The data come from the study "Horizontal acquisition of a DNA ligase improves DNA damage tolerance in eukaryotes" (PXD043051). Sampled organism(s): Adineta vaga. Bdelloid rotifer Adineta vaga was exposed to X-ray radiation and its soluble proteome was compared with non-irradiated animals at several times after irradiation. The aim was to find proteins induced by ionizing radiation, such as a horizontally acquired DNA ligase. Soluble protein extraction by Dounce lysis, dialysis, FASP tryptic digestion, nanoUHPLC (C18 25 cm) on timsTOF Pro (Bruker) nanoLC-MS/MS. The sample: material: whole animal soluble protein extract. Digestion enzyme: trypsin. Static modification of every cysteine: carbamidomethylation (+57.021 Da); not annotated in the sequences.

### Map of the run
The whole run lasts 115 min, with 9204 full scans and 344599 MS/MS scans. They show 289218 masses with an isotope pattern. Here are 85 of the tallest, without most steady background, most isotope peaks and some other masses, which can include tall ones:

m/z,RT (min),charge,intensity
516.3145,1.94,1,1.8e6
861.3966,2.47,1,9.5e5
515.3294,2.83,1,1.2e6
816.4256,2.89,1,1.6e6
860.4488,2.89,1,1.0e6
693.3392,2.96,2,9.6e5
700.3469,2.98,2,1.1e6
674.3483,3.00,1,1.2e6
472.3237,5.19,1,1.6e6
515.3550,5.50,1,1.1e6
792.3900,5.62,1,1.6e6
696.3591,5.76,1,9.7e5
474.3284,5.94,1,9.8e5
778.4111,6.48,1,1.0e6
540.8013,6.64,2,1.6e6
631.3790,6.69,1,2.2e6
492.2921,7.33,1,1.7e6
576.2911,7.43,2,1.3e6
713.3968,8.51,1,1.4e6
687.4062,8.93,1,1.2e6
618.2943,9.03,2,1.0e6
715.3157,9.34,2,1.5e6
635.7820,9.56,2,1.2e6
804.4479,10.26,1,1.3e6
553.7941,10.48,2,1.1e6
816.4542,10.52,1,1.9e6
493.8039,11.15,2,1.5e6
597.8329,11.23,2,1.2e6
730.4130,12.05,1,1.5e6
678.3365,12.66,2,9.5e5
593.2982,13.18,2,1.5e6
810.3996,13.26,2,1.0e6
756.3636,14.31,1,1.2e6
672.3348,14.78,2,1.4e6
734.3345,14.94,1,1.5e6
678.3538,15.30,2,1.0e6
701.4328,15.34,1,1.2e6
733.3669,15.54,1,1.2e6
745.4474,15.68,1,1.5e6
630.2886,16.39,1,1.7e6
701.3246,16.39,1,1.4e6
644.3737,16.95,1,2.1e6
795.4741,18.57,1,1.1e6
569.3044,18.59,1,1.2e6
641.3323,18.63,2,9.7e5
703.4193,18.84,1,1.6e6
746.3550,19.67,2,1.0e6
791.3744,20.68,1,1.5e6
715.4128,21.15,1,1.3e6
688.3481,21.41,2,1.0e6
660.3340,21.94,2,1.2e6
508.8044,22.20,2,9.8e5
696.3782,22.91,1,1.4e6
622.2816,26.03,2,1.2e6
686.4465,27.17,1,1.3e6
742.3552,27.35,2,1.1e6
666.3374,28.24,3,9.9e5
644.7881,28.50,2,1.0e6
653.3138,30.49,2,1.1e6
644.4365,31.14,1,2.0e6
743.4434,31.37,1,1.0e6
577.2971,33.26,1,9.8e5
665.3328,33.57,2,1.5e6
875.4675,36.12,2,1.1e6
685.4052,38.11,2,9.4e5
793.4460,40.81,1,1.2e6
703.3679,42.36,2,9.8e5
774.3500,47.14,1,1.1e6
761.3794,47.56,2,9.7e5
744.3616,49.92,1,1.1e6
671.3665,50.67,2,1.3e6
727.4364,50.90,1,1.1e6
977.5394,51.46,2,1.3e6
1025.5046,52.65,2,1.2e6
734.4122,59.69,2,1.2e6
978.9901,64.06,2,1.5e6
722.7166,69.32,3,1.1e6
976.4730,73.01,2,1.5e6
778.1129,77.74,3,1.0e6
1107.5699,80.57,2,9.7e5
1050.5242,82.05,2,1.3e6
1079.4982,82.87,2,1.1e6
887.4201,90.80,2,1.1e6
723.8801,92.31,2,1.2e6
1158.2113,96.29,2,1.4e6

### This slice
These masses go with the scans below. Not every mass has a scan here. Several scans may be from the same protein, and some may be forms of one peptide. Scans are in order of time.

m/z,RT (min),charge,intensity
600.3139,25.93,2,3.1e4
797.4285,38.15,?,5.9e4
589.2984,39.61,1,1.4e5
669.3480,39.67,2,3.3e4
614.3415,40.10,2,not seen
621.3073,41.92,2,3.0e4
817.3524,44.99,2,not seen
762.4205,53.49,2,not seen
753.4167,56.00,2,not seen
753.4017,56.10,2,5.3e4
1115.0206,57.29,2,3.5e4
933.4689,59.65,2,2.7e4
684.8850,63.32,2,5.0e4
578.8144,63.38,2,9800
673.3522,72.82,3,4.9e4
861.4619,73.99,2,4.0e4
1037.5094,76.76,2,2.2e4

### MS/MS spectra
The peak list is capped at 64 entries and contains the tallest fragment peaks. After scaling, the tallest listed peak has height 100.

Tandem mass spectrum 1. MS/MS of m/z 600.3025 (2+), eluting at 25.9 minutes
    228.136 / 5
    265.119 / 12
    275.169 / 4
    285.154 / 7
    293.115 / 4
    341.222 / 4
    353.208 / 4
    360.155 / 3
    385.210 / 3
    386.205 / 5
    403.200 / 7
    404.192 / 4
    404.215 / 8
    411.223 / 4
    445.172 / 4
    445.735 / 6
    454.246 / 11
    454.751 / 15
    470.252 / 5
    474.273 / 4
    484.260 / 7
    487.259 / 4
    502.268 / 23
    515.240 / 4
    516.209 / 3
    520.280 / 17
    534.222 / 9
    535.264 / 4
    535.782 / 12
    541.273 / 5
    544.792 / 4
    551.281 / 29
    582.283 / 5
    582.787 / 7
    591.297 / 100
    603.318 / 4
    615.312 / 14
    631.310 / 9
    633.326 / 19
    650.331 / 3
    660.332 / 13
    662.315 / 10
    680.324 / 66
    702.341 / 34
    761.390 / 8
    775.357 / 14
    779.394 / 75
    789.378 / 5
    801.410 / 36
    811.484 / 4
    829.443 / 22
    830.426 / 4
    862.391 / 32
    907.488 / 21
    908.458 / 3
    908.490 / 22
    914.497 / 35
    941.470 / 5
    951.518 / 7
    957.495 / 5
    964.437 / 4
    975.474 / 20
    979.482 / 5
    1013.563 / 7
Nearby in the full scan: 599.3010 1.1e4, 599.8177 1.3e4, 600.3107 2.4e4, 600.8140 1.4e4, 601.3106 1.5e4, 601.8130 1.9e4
Candidate sequences: {"EYKVEFEGAK": "confident, 99%"}
Protein: Ig-like domain-containing protein (EDS130_LOCUS8354, A0A813XN90, Adineta ricciae)
Labelled peaks:
  275.169 y3
  404.215 y4
  551.281 y5
  680.324 y6
  779.394 y7
  907.488 y8
  454.246 y8^2+
  535.782 y9^2+
  293.115 b2
  520.280 b4
  386.205 y4-18
  662.315 y6-18
  761.390 y7-18
  445.735 y8-17^2+
  403.200 b3-18
  502.268 b4-18
  631.310 b5-18
  964.437 b8-18
  265.119 a2
  591.297 p-18^2+
  908.490 y8 isotope
Another precursor seems to contribute: NAVIVSPDAGGAK [z=2] - b3 285.154, y7 615.312, y8 702.341, y9 801.410, y10 914.497, y11 1013.563

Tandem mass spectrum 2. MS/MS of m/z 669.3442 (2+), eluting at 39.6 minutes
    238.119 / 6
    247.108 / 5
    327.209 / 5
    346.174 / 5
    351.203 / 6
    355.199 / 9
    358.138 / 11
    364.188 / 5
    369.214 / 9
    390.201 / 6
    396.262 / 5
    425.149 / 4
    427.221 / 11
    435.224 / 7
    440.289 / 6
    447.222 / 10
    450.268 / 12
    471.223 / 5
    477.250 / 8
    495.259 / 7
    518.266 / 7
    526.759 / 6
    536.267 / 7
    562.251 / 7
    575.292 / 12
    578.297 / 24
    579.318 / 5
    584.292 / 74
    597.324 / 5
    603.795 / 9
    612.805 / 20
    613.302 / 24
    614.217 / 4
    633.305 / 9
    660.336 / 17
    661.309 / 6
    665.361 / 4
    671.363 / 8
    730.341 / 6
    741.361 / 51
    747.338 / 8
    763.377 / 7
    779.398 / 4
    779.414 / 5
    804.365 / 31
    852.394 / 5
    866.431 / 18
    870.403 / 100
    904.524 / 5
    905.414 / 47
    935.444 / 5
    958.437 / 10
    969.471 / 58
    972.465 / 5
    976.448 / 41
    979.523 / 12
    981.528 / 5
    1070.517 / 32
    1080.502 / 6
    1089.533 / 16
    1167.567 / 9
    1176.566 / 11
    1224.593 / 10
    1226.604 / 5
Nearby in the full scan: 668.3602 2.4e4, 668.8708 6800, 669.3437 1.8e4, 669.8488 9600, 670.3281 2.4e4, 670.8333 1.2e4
Candidate sequences: {"LGPTVEYTCVAK": "confident, 99%"}
Protein: Ig-like domain-containing protein (EDS130_LOCUS8354, A0A813XN90, Adineta ricciae)
Labelled peaks:
  477.250 y4
  578.297 y5
  741.361 y6
  870.403 y7
  969.471 y8
  1070.517 y9
  1167.567 y10
  584.292 y10^2+
  1224.593 y11
  612.805 y11^2+
  369.214 b4
  597.324 b6
  852.394 y7-18
  526.759 y9-18^2+
  603.795 y11-18^2+
  351.203 b4-18
  450.268 b5-18
  579.318 b6-18
  660.336 p-18^2+
  355.199 internal GPTV
  425.149 internal YTC
  427.221 internal PTVE
  613.302 y11^2+ isotope

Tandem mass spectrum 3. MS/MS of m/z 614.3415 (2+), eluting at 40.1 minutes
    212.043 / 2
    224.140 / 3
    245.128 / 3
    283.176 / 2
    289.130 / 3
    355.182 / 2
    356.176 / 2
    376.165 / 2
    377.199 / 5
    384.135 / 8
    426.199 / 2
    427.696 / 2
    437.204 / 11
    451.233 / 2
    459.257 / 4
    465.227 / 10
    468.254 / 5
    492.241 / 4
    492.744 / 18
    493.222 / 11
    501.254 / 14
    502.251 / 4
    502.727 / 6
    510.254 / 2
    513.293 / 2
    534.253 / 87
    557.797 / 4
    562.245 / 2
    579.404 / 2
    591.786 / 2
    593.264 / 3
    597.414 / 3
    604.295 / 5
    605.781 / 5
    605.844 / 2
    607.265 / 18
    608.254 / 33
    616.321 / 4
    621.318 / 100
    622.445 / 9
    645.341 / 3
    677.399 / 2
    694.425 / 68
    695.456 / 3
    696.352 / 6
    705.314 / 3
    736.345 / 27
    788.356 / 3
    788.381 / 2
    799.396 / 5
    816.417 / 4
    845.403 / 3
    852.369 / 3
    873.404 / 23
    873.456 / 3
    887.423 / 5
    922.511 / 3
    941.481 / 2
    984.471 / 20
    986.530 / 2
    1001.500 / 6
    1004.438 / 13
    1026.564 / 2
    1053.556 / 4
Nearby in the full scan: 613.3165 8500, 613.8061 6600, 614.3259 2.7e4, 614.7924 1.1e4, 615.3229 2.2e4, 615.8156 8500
Candidate sequences: {"LIPVRDPMMR": "confident, 99%"}
Protein: Ig-like domain-containing protein (EDS130_LOCUS8354, A0A813XN90, Adineta ricciae)
Labelled peaks:
  437.204 y3
  534.253 y4
  1001.500 y8
  501.254 y8^2+
  557.797 y9^2+
  579.404 b5
  694.425 b6
  922.511 b8
  1053.556 b9
  289.130 y2-17
  788.356 y6-17
  887.423 y7-17
  984.471 y8-17
  492.744 y8-17^2+
  677.399 b6-17
  468.254 internal PVRD
  696.352 internal PVRDPM

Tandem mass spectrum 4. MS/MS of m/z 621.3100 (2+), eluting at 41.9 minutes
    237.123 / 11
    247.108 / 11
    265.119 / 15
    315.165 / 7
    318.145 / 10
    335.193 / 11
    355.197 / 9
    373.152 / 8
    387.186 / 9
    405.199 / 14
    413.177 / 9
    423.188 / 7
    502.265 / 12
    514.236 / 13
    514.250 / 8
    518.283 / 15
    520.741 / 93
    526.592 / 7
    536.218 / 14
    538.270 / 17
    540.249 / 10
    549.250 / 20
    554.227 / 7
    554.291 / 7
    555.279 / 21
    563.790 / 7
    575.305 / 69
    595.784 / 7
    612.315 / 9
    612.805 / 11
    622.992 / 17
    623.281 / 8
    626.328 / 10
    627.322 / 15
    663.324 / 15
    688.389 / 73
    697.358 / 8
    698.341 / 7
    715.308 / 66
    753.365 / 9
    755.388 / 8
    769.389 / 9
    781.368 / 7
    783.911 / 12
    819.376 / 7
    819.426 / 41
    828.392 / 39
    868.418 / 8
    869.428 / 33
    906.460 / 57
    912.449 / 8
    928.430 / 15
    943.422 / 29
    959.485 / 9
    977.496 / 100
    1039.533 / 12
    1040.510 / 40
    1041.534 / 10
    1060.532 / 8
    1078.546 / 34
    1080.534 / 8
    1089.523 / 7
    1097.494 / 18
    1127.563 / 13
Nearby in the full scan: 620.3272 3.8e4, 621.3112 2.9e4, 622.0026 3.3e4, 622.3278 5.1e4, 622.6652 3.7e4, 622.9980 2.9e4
Candidate sequences: {"YTASMIGLEEK": "confident, 99%"}
Protein: Ig-like domain-containing protein (EDS130_LOCUS8354, A0A813XN90, Adineta ricciae)
Labelled peaks:
  405.199 y3
  518.283 y4
  575.305 y5
  688.389 y6
  819.426 y7
  906.460 y8
  977.496 y9
  1078.546 y10
  265.119 b2
  423.188 b4
  554.227 b5
  387.186 y3-18
  959.485 y9-18
  1060.532 y10-18
  247.108 b2-18
  318.145 b3-18
  536.218 b5-18
  237.123 a2

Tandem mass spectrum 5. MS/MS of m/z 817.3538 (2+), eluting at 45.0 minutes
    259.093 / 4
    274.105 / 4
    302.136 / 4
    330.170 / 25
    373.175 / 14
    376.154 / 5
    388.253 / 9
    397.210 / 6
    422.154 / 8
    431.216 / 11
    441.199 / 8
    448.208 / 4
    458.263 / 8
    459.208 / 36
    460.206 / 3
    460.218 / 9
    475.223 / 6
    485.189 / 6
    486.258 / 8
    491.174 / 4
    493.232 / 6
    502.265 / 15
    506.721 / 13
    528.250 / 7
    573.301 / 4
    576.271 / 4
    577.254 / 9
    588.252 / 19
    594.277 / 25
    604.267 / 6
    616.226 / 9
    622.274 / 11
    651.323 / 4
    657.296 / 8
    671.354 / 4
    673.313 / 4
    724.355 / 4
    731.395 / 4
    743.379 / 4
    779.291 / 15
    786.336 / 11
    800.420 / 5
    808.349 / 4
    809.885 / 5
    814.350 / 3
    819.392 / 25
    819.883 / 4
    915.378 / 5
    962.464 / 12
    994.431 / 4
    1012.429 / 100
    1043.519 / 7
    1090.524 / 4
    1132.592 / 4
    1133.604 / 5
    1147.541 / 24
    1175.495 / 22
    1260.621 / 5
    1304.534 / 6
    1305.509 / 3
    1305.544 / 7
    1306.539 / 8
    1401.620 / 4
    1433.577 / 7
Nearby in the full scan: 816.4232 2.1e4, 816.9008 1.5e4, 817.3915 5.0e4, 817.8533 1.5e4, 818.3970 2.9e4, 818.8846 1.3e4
Candidate sequences: {"SLEEYPEEEMYSK": "confident, 99%"}
Protein: Ig-like domain-containing protein (EDS130_LOCUS8354, A0A813XN90, Adineta ricciae)
Labelled peaks:
  397.210 y3
  528.250 y4
  657.296 y5
  786.336 y6
  915.378 y7
  1012.429 y8
  506.721 y8^2+
  1175.495 y9
  588.252 y9^2+
  1304.534 y10
  1433.577 y11
  330.170 b3
  459.208 b4
  622.274 b5
  994.431 y8-18
  441.199 b4-18
  604.267 b5-18
  431.216 a4
  594.277 a5
  808.349 p-18^2+
  259.093 internal EE
  422.154 internal EEY
  485.189 internal PEEE
  616.226 internal PEEEM
  779.291 internal PEEEMY
  1305.544 y10 isotope
  1306.539 y10 2nd isotope
Another precursor seems to contribute: VSDAIGQACDEVIAGK [z=2] - b3 302.136, b4 373.175, y4 388.253, b5 486.258, y7 731.395, y9 962.464, y10 1090.524, y11 1147.541, y12 1260.621

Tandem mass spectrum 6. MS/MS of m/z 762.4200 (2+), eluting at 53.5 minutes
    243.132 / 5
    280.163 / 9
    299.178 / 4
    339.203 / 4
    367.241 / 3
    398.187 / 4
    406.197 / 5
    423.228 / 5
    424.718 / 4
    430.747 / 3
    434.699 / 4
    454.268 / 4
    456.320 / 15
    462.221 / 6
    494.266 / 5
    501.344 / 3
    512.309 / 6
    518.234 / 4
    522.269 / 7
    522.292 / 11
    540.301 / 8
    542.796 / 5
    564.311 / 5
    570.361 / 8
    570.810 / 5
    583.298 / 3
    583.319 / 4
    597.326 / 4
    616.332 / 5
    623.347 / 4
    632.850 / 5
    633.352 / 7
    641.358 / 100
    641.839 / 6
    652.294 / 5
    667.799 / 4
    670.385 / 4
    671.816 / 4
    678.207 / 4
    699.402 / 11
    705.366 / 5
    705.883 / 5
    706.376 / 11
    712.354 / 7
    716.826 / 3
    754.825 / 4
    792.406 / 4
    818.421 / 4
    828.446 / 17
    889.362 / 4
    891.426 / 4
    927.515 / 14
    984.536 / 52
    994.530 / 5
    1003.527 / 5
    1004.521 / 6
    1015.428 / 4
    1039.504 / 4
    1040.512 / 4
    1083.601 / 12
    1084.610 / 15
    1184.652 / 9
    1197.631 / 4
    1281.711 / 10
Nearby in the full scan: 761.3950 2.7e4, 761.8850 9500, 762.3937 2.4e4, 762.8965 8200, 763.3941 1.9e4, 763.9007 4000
Candidate sequences: {"IEPTVGVEENPLVK": "confident, 99%"}
Protein: Ig-like domain-containing protein (EDS130_LOCUS8354, A0A813XN90, Adineta ricciae)
Labelled peaks:
  456.320 y4
  570.361 y5
  699.402 y6
  828.446 y7
  927.515 y8
  984.536 y9
  1083.601 y10
  1184.652 y11
  1281.711 y12
  641.358 y12^2+
  705.883 y13^2+
  243.132 b2
  540.301 b5
  597.326 b6
  632.850 y12-17^2+
  423.228 b4-18
  522.292 b5-18
  512.309 a5
  454.268 internal PTVGV
  633.352 y12-17^2+ isotope
  1084.610 y10 isotope

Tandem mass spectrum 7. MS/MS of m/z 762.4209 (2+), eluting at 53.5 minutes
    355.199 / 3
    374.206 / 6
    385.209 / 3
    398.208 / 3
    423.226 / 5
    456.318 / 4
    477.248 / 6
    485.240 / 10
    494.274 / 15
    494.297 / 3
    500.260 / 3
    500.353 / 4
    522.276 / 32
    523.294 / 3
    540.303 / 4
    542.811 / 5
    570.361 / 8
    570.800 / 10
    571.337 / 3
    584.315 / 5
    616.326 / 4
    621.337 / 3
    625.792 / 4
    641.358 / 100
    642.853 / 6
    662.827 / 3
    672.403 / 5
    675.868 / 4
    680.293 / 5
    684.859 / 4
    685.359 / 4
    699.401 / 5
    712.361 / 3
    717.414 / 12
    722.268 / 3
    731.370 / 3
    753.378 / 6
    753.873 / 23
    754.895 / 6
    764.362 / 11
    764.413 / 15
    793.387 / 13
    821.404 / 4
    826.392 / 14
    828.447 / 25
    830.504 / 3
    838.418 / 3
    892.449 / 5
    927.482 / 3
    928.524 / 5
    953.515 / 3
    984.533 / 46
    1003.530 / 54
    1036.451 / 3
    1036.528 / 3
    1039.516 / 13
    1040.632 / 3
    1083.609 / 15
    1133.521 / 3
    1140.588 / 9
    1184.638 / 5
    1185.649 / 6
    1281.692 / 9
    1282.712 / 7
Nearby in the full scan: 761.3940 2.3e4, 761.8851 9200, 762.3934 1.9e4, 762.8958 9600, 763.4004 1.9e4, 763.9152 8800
Same precursor as scan 6 and at about the same time. Shared peaks include that scan's y5, y6, y7, y9, y10, y11, y12 and y12^2+.
Candidate sequences: {"IEPTVGVEENPLVK": "confident, 99%"}
Protein: Ig-like domain-containing protein (EDS130_LOCUS8354, A0A813XN90, Adineta ricciae)
Labelled peaks:
  456.318 y4
  570.361 y5
  699.401 y6
  828.447 y7
  984.533 y9
  1083.609 y10
  1184.638 y11
  1281.692 y12
  641.358 y12^2+
  540.303 b5
  584.315 y11-17^2+
  423.226 b4-18
  355.199 internal PTVG
  385.209 internal VGVE
  1185.649 y11 isotope

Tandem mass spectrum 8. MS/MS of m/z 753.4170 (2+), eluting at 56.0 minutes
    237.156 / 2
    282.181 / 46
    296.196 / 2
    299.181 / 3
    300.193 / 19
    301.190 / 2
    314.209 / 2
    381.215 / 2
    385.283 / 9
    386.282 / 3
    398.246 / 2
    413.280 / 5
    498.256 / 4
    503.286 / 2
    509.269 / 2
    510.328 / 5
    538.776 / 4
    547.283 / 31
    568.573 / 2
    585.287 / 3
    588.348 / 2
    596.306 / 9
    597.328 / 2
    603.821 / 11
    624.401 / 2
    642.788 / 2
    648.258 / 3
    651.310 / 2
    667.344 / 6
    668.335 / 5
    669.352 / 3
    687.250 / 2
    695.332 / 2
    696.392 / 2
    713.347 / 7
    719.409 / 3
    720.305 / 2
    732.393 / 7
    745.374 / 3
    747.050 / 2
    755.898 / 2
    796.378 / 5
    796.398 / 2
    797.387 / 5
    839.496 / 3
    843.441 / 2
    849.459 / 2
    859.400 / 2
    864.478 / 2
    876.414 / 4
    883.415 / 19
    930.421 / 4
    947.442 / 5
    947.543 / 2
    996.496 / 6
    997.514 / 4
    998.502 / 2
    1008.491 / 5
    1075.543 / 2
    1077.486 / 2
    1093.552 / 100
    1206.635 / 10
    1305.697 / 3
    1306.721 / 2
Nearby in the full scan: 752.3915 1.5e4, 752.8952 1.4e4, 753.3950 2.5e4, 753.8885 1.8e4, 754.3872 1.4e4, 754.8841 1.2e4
Candidate sequences: {"VTVIPLSEASQYAK": "confident, 99%"}
Protein: Ig-like domain-containing protein (EDS130_LOCUS8354, A0A813XN90, Adineta ricciae)
Labelled peaks:
  381.215 y3
  509.269 y4
  596.306 y5
  667.344 y6
  796.378 y7
  883.415 y8
  996.496 y9
  1093.552 y10
  547.283 y10^2+
  1206.635 y11
  603.821 y11^2+
  1305.697 y12
  300.193 b3
  413.280 b4
  510.328 b5
  839.496 b8
  1075.543 y10-18
  538.776 y10-17^2+
  282.181 b3-18
  385.283 a4
  296.196 internal TVI-18
  314.209 internal TVI
  498.256 internal PLSEA
  585.287 internal PLSEAS

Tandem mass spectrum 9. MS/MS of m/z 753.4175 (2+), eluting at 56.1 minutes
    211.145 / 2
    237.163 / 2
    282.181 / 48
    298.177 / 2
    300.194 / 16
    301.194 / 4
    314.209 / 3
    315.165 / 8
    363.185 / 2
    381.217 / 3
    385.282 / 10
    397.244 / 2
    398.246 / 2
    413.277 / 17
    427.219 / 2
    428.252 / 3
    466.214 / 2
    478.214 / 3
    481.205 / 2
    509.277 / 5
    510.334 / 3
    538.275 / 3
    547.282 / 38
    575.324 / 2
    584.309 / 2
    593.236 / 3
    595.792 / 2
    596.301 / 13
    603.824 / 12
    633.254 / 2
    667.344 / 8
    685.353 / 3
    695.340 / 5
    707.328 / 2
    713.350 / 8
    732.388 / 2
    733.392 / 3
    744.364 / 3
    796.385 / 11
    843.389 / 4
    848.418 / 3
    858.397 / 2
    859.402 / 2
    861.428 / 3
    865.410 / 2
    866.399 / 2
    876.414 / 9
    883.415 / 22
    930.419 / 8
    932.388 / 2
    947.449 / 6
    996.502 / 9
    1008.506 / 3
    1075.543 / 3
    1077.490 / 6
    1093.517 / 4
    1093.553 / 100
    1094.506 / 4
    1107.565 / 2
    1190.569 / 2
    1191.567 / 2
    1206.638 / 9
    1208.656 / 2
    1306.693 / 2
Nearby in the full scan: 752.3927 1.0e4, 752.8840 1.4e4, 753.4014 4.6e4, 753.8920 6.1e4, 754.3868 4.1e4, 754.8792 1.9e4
The same precursor as scan 8 and at about the same time. The peaks in common include that scan's y6, y7, y8, y9, y10, y10^2+, y11 and y11^2+.
Candidate sequences: {"VTVIPLSEASQYAK": "confident, 99%"}
Protein: Ig-like domain-containing protein (EDS130_LOCUS8354, A0A813XN90, Adineta ricciae)
Labelled peaks:
  381.217 y3
  509.277 y4
  596.301 y5
  667.344 y6
  796.385 y7
  883.415 y8
  996.502 y9
  1093.553 y10
  547.282 y10^2+
  1206.638 y11
  603.824 y11^2+
  300.194 b3
  413.277 b4
  510.334 b5
  865.410 y8-18
  866.399 y8-17
  1075.543 y10-18
  538.275 y10-18^2+
  282.181 b3-18
  385.282 a4
  211.145 internal IP
  298.177 internal PLS
  314.209 internal TVI
  427.219 internal PLSE
Another precursor seems to contribute: AVVQVFEGTAGIDAK [z=2] - y8 732.388, y9 861.428, y10 1008.506, y11 1107.565

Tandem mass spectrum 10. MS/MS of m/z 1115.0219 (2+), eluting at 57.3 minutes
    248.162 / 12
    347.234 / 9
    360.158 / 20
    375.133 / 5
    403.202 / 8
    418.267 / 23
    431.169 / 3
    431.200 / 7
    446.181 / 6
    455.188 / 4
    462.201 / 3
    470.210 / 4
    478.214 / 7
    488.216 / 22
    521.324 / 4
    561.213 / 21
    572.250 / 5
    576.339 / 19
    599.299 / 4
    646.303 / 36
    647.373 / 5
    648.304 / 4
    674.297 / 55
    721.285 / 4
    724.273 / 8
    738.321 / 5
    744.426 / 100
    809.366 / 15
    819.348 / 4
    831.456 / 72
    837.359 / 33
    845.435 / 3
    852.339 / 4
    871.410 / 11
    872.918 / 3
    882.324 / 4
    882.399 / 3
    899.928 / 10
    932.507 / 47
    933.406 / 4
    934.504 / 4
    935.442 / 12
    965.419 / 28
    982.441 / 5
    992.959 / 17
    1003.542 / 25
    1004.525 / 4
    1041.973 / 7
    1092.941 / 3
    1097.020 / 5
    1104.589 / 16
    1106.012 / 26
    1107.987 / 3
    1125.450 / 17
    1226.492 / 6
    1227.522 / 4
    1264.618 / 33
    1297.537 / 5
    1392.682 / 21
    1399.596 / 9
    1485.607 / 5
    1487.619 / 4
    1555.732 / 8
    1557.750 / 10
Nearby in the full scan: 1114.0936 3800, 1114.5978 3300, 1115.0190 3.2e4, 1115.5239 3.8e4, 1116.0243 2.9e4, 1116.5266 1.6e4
Candidate sequences: {"MIDAGWYQCTATSPAGTAVTK": "confident, 99%"}
Protein: Ig-like domain-containing protein (EDS130_LOCUS8354, A0A813XN90, Adineta ricciae)
Labelled peaks:
  248.162 y2
  347.234 y3
  418.267 y4
  576.339 y6
  647.373 y7
  744.426 y8
  831.456 y9
  932.507 y10
  1003.542 y11
  1104.589 y12
  1264.618 y13
  1392.682 y14
  1555.732 y15
  871.410 y16^2+
  899.928 y17^2+
  935.442 y18^2+
  992.959 y19^2+
  360.158 b3
  431.200 b4
  488.216 b5
  674.297 b6
  837.359 b7
  965.419 b8
  1125.450 b9
  1226.492 b10
  1297.537 b11
  1485.607 b13
  470.210 b5-18
  819.348 b7-18
  403.202 a4
  646.303 a6
  809.366 a7
  1106.012 p-18^2+

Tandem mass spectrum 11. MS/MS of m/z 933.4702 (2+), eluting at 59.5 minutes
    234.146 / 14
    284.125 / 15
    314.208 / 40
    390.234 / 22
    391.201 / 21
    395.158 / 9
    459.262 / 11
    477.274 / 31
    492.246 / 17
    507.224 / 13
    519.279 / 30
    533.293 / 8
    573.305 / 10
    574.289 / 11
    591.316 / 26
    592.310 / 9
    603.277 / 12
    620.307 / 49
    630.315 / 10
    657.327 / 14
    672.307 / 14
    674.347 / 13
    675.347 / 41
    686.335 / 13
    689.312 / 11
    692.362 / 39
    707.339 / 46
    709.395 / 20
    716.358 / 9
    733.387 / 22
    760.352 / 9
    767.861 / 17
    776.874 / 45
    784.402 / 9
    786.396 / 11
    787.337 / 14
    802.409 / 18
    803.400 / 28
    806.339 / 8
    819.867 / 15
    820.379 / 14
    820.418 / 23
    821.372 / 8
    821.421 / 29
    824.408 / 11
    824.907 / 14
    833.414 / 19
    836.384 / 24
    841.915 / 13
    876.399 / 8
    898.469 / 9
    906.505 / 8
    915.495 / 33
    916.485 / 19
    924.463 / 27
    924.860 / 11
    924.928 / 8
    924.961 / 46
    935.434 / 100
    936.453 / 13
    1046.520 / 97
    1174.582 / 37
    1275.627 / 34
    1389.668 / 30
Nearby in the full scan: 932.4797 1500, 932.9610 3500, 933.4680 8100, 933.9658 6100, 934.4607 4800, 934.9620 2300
Candidate sequences: {"SIIYNTQLPEGMEGVSK": "confident, 99%"}
Protein: Ig-like domain-containing protein (EDS130_LOCUS8354, A0A813XN90, Adineta ricciae)
Labelled peaks:
  234.146 y2
  390.234 y4
  519.279 y5
  707.339 y7
  836.384 y8
  1046.520 y10
  1174.582 y11
  1275.627 y12
  1389.668 y13
  776.874 y14^2+
  833.414 y15^2+
  314.208 b3
  477.274 b4
  591.316 b5
  692.362 b6
  820.418 b7
  686.335 y13-18^2+
  767.861 y14-18^2+
  824.408 y15-18^2+
  824.907 y15-17^2+
  459.262 b4-18
  573.305 b5-18
  574.289 b5-17
  674.347 b6-18
  802.409 b7-18
  803.400 b7-17
  915.495 b8-18
  916.485 b8-17
  924.463 p-18^2+
  924.961 p-17^2+
  284.125 internal PEG
  391.201 internal IYN
  492.246 internal IYNT
  507.224 internal YNTQ

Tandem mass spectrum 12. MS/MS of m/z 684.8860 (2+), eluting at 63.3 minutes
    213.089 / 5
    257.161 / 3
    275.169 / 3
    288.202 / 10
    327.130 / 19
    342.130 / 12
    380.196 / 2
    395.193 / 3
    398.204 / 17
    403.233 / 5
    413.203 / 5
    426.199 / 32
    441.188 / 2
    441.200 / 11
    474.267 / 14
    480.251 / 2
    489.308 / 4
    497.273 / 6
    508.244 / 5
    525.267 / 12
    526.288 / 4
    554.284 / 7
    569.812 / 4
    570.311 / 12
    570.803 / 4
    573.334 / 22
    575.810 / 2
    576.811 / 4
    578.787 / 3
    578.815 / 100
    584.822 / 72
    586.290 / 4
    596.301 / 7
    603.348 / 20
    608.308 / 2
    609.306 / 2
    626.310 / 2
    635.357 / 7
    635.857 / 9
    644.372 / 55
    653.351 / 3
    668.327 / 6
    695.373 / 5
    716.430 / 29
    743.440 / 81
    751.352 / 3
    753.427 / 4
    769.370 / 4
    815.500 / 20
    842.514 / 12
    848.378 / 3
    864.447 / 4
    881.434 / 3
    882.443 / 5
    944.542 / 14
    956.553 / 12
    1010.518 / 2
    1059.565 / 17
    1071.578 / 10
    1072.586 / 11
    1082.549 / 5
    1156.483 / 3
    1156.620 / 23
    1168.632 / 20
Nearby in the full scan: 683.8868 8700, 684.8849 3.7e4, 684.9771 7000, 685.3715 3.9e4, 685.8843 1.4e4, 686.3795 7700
Candidate sequences: {"VLPDEVLNTLQK": "fairly confident, 90%"}
Protein: Ig-like domain-containing protein (EDS130_LOCUS8354, A0A813XN90, Adineta ricciae)
Labelled peaks:
  275.169 y2
  489.308 y4
  603.348 y5
  716.430 y6
  815.500 y7
  944.542 y8
  1059.565 y9
  1156.620 y10
  578.815 y10^2+
  635.357 y11^2+
  554.284 b5
  653.351 b6
  257.161 y2-18
  569.812 y10-18^2+
  526.288 a5
  342.130 internal PDE
  441.200 internal PDEV
  668.327 internal PDEVLN
  635.857 y11^2+ isotope

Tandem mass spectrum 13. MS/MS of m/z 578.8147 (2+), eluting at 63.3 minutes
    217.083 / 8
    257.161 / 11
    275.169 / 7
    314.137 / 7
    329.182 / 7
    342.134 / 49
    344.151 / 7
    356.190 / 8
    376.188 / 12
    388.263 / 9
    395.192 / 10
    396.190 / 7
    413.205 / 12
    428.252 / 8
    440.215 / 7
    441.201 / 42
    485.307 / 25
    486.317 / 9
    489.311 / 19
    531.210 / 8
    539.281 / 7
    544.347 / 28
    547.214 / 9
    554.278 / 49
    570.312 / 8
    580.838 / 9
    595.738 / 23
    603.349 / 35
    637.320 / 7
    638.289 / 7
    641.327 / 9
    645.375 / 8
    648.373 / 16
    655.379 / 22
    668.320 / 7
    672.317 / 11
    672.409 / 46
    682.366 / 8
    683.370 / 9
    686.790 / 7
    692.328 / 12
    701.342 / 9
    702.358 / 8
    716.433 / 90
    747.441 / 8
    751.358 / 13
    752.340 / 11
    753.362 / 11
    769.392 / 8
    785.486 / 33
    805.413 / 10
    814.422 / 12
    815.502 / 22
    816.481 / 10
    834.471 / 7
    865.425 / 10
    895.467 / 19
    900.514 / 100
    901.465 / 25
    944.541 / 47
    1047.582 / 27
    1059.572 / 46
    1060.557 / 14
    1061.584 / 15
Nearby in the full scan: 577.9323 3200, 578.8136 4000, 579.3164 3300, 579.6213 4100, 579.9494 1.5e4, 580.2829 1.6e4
Relative to scan 12, the neutral mass is about 212.14 Da lighter. Recurring here: scan 12's y2, y4, y5, y6, y7, y8 and y9. Moved by the same mass: scan 12's b5 to 342.134 (b3 here), b6 to 441.201 (b4 here).
Candidate sequences: {"PDEVLNTLQK": "confident, 99%"}
Protein: Ig-like domain-containing protein (EDS130_LOCUS8354, A0A813XN90, Adineta ricciae)
Labelled peaks:
  275.169 y2
  388.263 y3
  489.311 y4
  603.349 y5
  716.433 y6
  815.502 y7
  944.541 y8
  1059.572 y9
  342.134 b3
  441.201 b4
  554.278 b5
  668.320 b6
  257.161 y2-18
  751.358 b7-18
  752.340 b7-17
  865.425 b8-17
  314.137 a3
  413.205 a4
  570.312 p-17^2+
  329.182 internal LNT
  428.252 internal VLNT

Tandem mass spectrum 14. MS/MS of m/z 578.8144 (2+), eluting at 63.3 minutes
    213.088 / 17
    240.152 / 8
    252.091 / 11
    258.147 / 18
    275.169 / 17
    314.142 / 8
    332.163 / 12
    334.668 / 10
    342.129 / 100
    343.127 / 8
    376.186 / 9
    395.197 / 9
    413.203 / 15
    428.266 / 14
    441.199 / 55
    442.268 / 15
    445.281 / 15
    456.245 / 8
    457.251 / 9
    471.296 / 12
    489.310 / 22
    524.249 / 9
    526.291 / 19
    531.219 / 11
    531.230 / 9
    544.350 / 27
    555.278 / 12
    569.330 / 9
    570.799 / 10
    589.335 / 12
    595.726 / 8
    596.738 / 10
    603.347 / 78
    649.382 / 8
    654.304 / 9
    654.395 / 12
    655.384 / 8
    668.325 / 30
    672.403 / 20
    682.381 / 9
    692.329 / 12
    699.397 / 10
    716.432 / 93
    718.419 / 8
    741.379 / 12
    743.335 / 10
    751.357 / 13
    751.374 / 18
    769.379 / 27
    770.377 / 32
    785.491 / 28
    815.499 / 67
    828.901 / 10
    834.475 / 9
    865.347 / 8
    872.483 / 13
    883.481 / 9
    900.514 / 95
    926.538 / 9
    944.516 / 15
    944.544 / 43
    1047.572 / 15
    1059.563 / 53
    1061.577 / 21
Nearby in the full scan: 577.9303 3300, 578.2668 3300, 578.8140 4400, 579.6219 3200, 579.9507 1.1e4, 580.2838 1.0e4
The same precursor as scan 13 and at about the same time. Shared peaks include that scan's b6, y2, y4, y5, y6, y7, y8 and y9.
Candidate sequences: {"PDEVLNTLQK": "confident, 99%"}
Protein: Ig-like domain-containing protein (EDS130_LOCUS8354, A0A813XN90, Adineta ricciae)
Labelled peaks:
  275.169 y2
  489.310 y4
  603.347 y5
  716.432 y6
  815.499 y7
  944.544 y8
  1059.563 y9
  213.088 b2
  342.129 b3
  441.199 b4
  668.325 b6
  769.379 b7
  258.147 y2-17
  471.296 y4-18
  699.397 y6-17
  926.538 y8-18
  751.357 b7-18
  413.203 a4
  741.379 a7
  442.268 internal LNTL
  456.245 internal EVLN

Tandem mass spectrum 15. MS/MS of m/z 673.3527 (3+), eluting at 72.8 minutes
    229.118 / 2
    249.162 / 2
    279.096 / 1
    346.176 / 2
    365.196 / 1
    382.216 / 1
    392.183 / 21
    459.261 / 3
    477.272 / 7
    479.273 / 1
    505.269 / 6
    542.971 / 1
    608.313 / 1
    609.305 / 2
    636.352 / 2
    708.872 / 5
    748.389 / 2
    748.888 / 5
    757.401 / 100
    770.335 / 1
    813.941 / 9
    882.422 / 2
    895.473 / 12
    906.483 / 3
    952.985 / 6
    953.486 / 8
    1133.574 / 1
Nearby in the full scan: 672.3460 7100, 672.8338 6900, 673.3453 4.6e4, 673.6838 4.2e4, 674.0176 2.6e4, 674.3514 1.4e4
Candidate sequences: {"LDYIPAGRPEPSLTWFR": "fairly confident, 90%"}
Protein: Ig-like domain-containing protein (EDS130_LOCUS8354, A0A813XN90, Adineta ricciae)
Labelled peaks:
  906.483 y7
  708.872 y12^2+
  757.401 y13^2+
  813.941 y14^2+
  895.473 y15^2+
  952.985 y16^2+
  229.118 b2
  392.183 b3
  505.269 b4
  748.389 y13-18^2+
  748.888 y13-17^2+
  477.272 a4
  279.096 internal DY
  479.273 internal PAGRP
  608.313 internal PAGRPE
  953.486 y16^2+ isotope

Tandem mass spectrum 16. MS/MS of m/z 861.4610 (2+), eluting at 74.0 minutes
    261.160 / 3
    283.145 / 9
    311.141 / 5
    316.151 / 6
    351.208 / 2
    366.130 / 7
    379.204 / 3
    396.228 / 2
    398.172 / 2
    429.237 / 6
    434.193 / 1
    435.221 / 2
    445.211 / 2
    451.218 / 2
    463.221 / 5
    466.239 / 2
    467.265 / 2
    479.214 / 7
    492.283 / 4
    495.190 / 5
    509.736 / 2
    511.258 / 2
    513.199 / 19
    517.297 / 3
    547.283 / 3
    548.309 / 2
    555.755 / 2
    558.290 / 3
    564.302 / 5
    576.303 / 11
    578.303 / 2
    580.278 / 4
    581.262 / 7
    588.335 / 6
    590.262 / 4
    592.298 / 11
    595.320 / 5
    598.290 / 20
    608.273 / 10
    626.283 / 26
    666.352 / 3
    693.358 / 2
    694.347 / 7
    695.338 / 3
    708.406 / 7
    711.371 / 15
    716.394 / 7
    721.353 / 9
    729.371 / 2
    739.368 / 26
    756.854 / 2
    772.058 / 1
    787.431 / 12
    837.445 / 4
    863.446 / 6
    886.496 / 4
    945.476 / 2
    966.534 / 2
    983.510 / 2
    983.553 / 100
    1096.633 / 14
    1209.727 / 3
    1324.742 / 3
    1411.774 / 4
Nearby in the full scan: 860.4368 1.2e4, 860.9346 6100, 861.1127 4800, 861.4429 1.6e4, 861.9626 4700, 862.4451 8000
Candidate sequences: no reliable match

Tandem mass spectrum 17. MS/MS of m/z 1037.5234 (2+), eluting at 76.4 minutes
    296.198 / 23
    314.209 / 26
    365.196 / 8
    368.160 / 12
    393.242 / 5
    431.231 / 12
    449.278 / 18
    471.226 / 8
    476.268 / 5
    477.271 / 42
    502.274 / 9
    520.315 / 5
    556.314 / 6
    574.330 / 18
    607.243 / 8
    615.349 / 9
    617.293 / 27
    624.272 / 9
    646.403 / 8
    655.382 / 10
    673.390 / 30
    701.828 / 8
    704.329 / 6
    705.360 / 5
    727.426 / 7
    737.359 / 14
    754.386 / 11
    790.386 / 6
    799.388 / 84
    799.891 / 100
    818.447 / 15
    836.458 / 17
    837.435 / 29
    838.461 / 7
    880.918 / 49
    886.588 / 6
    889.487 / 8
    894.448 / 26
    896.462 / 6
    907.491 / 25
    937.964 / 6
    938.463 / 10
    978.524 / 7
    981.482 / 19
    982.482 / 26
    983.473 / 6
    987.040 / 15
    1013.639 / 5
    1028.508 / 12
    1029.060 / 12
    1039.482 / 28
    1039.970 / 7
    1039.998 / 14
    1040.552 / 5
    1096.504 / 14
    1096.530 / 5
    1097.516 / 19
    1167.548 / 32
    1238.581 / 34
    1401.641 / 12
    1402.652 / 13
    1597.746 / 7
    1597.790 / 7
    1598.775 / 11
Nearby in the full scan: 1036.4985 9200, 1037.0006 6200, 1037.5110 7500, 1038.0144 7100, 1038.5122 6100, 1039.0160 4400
Candidate sequences: {"LSIYPVYAADSGPYTMVAR": "confident, 99%"}
Protein: Ig-like domain-containing protein (EDS130_LOCUS8354, A0A813XN90, Adineta ricciae)
Labelled peaks:
  476.268 y4
  837.435 y7
  894.448 y8
  981.482 y9
  1096.504 y10
  1167.548 y11
  1238.581 y12
  1401.641 y13
  1597.746 y15
  799.388 y15^2+
  880.918 y16^2+
  314.209 b3
  477.271 b4
  574.330 b5
  673.390 b6
  836.458 b7
  907.491 b8
  978.524 b9
  1598.775 b15
  790.386 y15-18^2+
  296.198 b3-18
  556.314 b5-18
  655.382 b6-18
  818.447 b7-18
  889.487 b8-18
  449.278 a4
  1028.508 p-18^2+
  431.231 internal PVYA
  617.293 internal PVYAAD
  799.891 y15^2+ isotope
  1097.516 y10 isotope
  1402.652 y13 isotope

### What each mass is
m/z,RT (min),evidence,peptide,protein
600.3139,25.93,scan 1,EYKVEFEGAK,Ig-like domain-containing protein (A0A813XN90)
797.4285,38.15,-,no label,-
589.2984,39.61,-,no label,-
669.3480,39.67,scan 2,LGPTVEYTCVAK,Ig-like domain-containing protein (A0A813XN90)
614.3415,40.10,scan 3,LIPVRDPMMR,Ig-like domain-containing protein (A0A813XN90)
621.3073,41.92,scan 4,YTASMIGLEEK,Ig-like domain-containing protein (A0A813XN90)
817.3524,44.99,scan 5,SLEEYPEEEMYSK,Ig-like domain-containing protein (A0A813XN90)
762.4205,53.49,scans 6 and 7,IEPTVGVEENPLVK,Ig-like domain-containing protein (A0A813XN90)
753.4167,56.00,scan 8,VTVIPLSEASQYAK,Ig-like domain-containing protein (A0A813XN90)
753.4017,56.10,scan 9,VTVIPLSEASQYAK,Ig-like domain-containing protein (A0A813XN90)
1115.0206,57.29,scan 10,MIDAGWYQCTATSPAGTAVTK,Ig-like domain-containing protein (A0A813XN90)
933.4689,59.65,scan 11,SIIYNTQLPEGMEGVSK,Ig-like domain-containing protein (A0A813XN90)
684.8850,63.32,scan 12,VLPDEVLNTLQK,Ig-like domain-containing protein (A0A813XN90)
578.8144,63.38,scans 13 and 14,PDEVLNTLQK,Ig-like domain-containing protein (A0A813XN90)
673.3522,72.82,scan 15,LDYIPAGRPEPSLTWFR,Ig-like domain-containing protein (A0A813XN90)
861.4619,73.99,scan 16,no label,-
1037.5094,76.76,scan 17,LSIYPVYAADSGPYTMVAR,Ig-like domain-containing protein (A0A813XN90)

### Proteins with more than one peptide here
- Scans 1, 2, 3, 4, 5, 6, 7, 8, 9, 10, 11, 12, 13, 14, 15 and 17: 13 peptides of Ig-like domain-containing protein (EDS130_LOCUS8354, A0A813XN90, Adineta ricciae). These scans cover residues 2062-2080, 2094-2107, 2157-2173, 2204-2215, 2283-2292, 2302-2322, 2325-2338, 2402-2426, 2456-2465, 2529-2545 and 2555-2565 of its 2623 residues.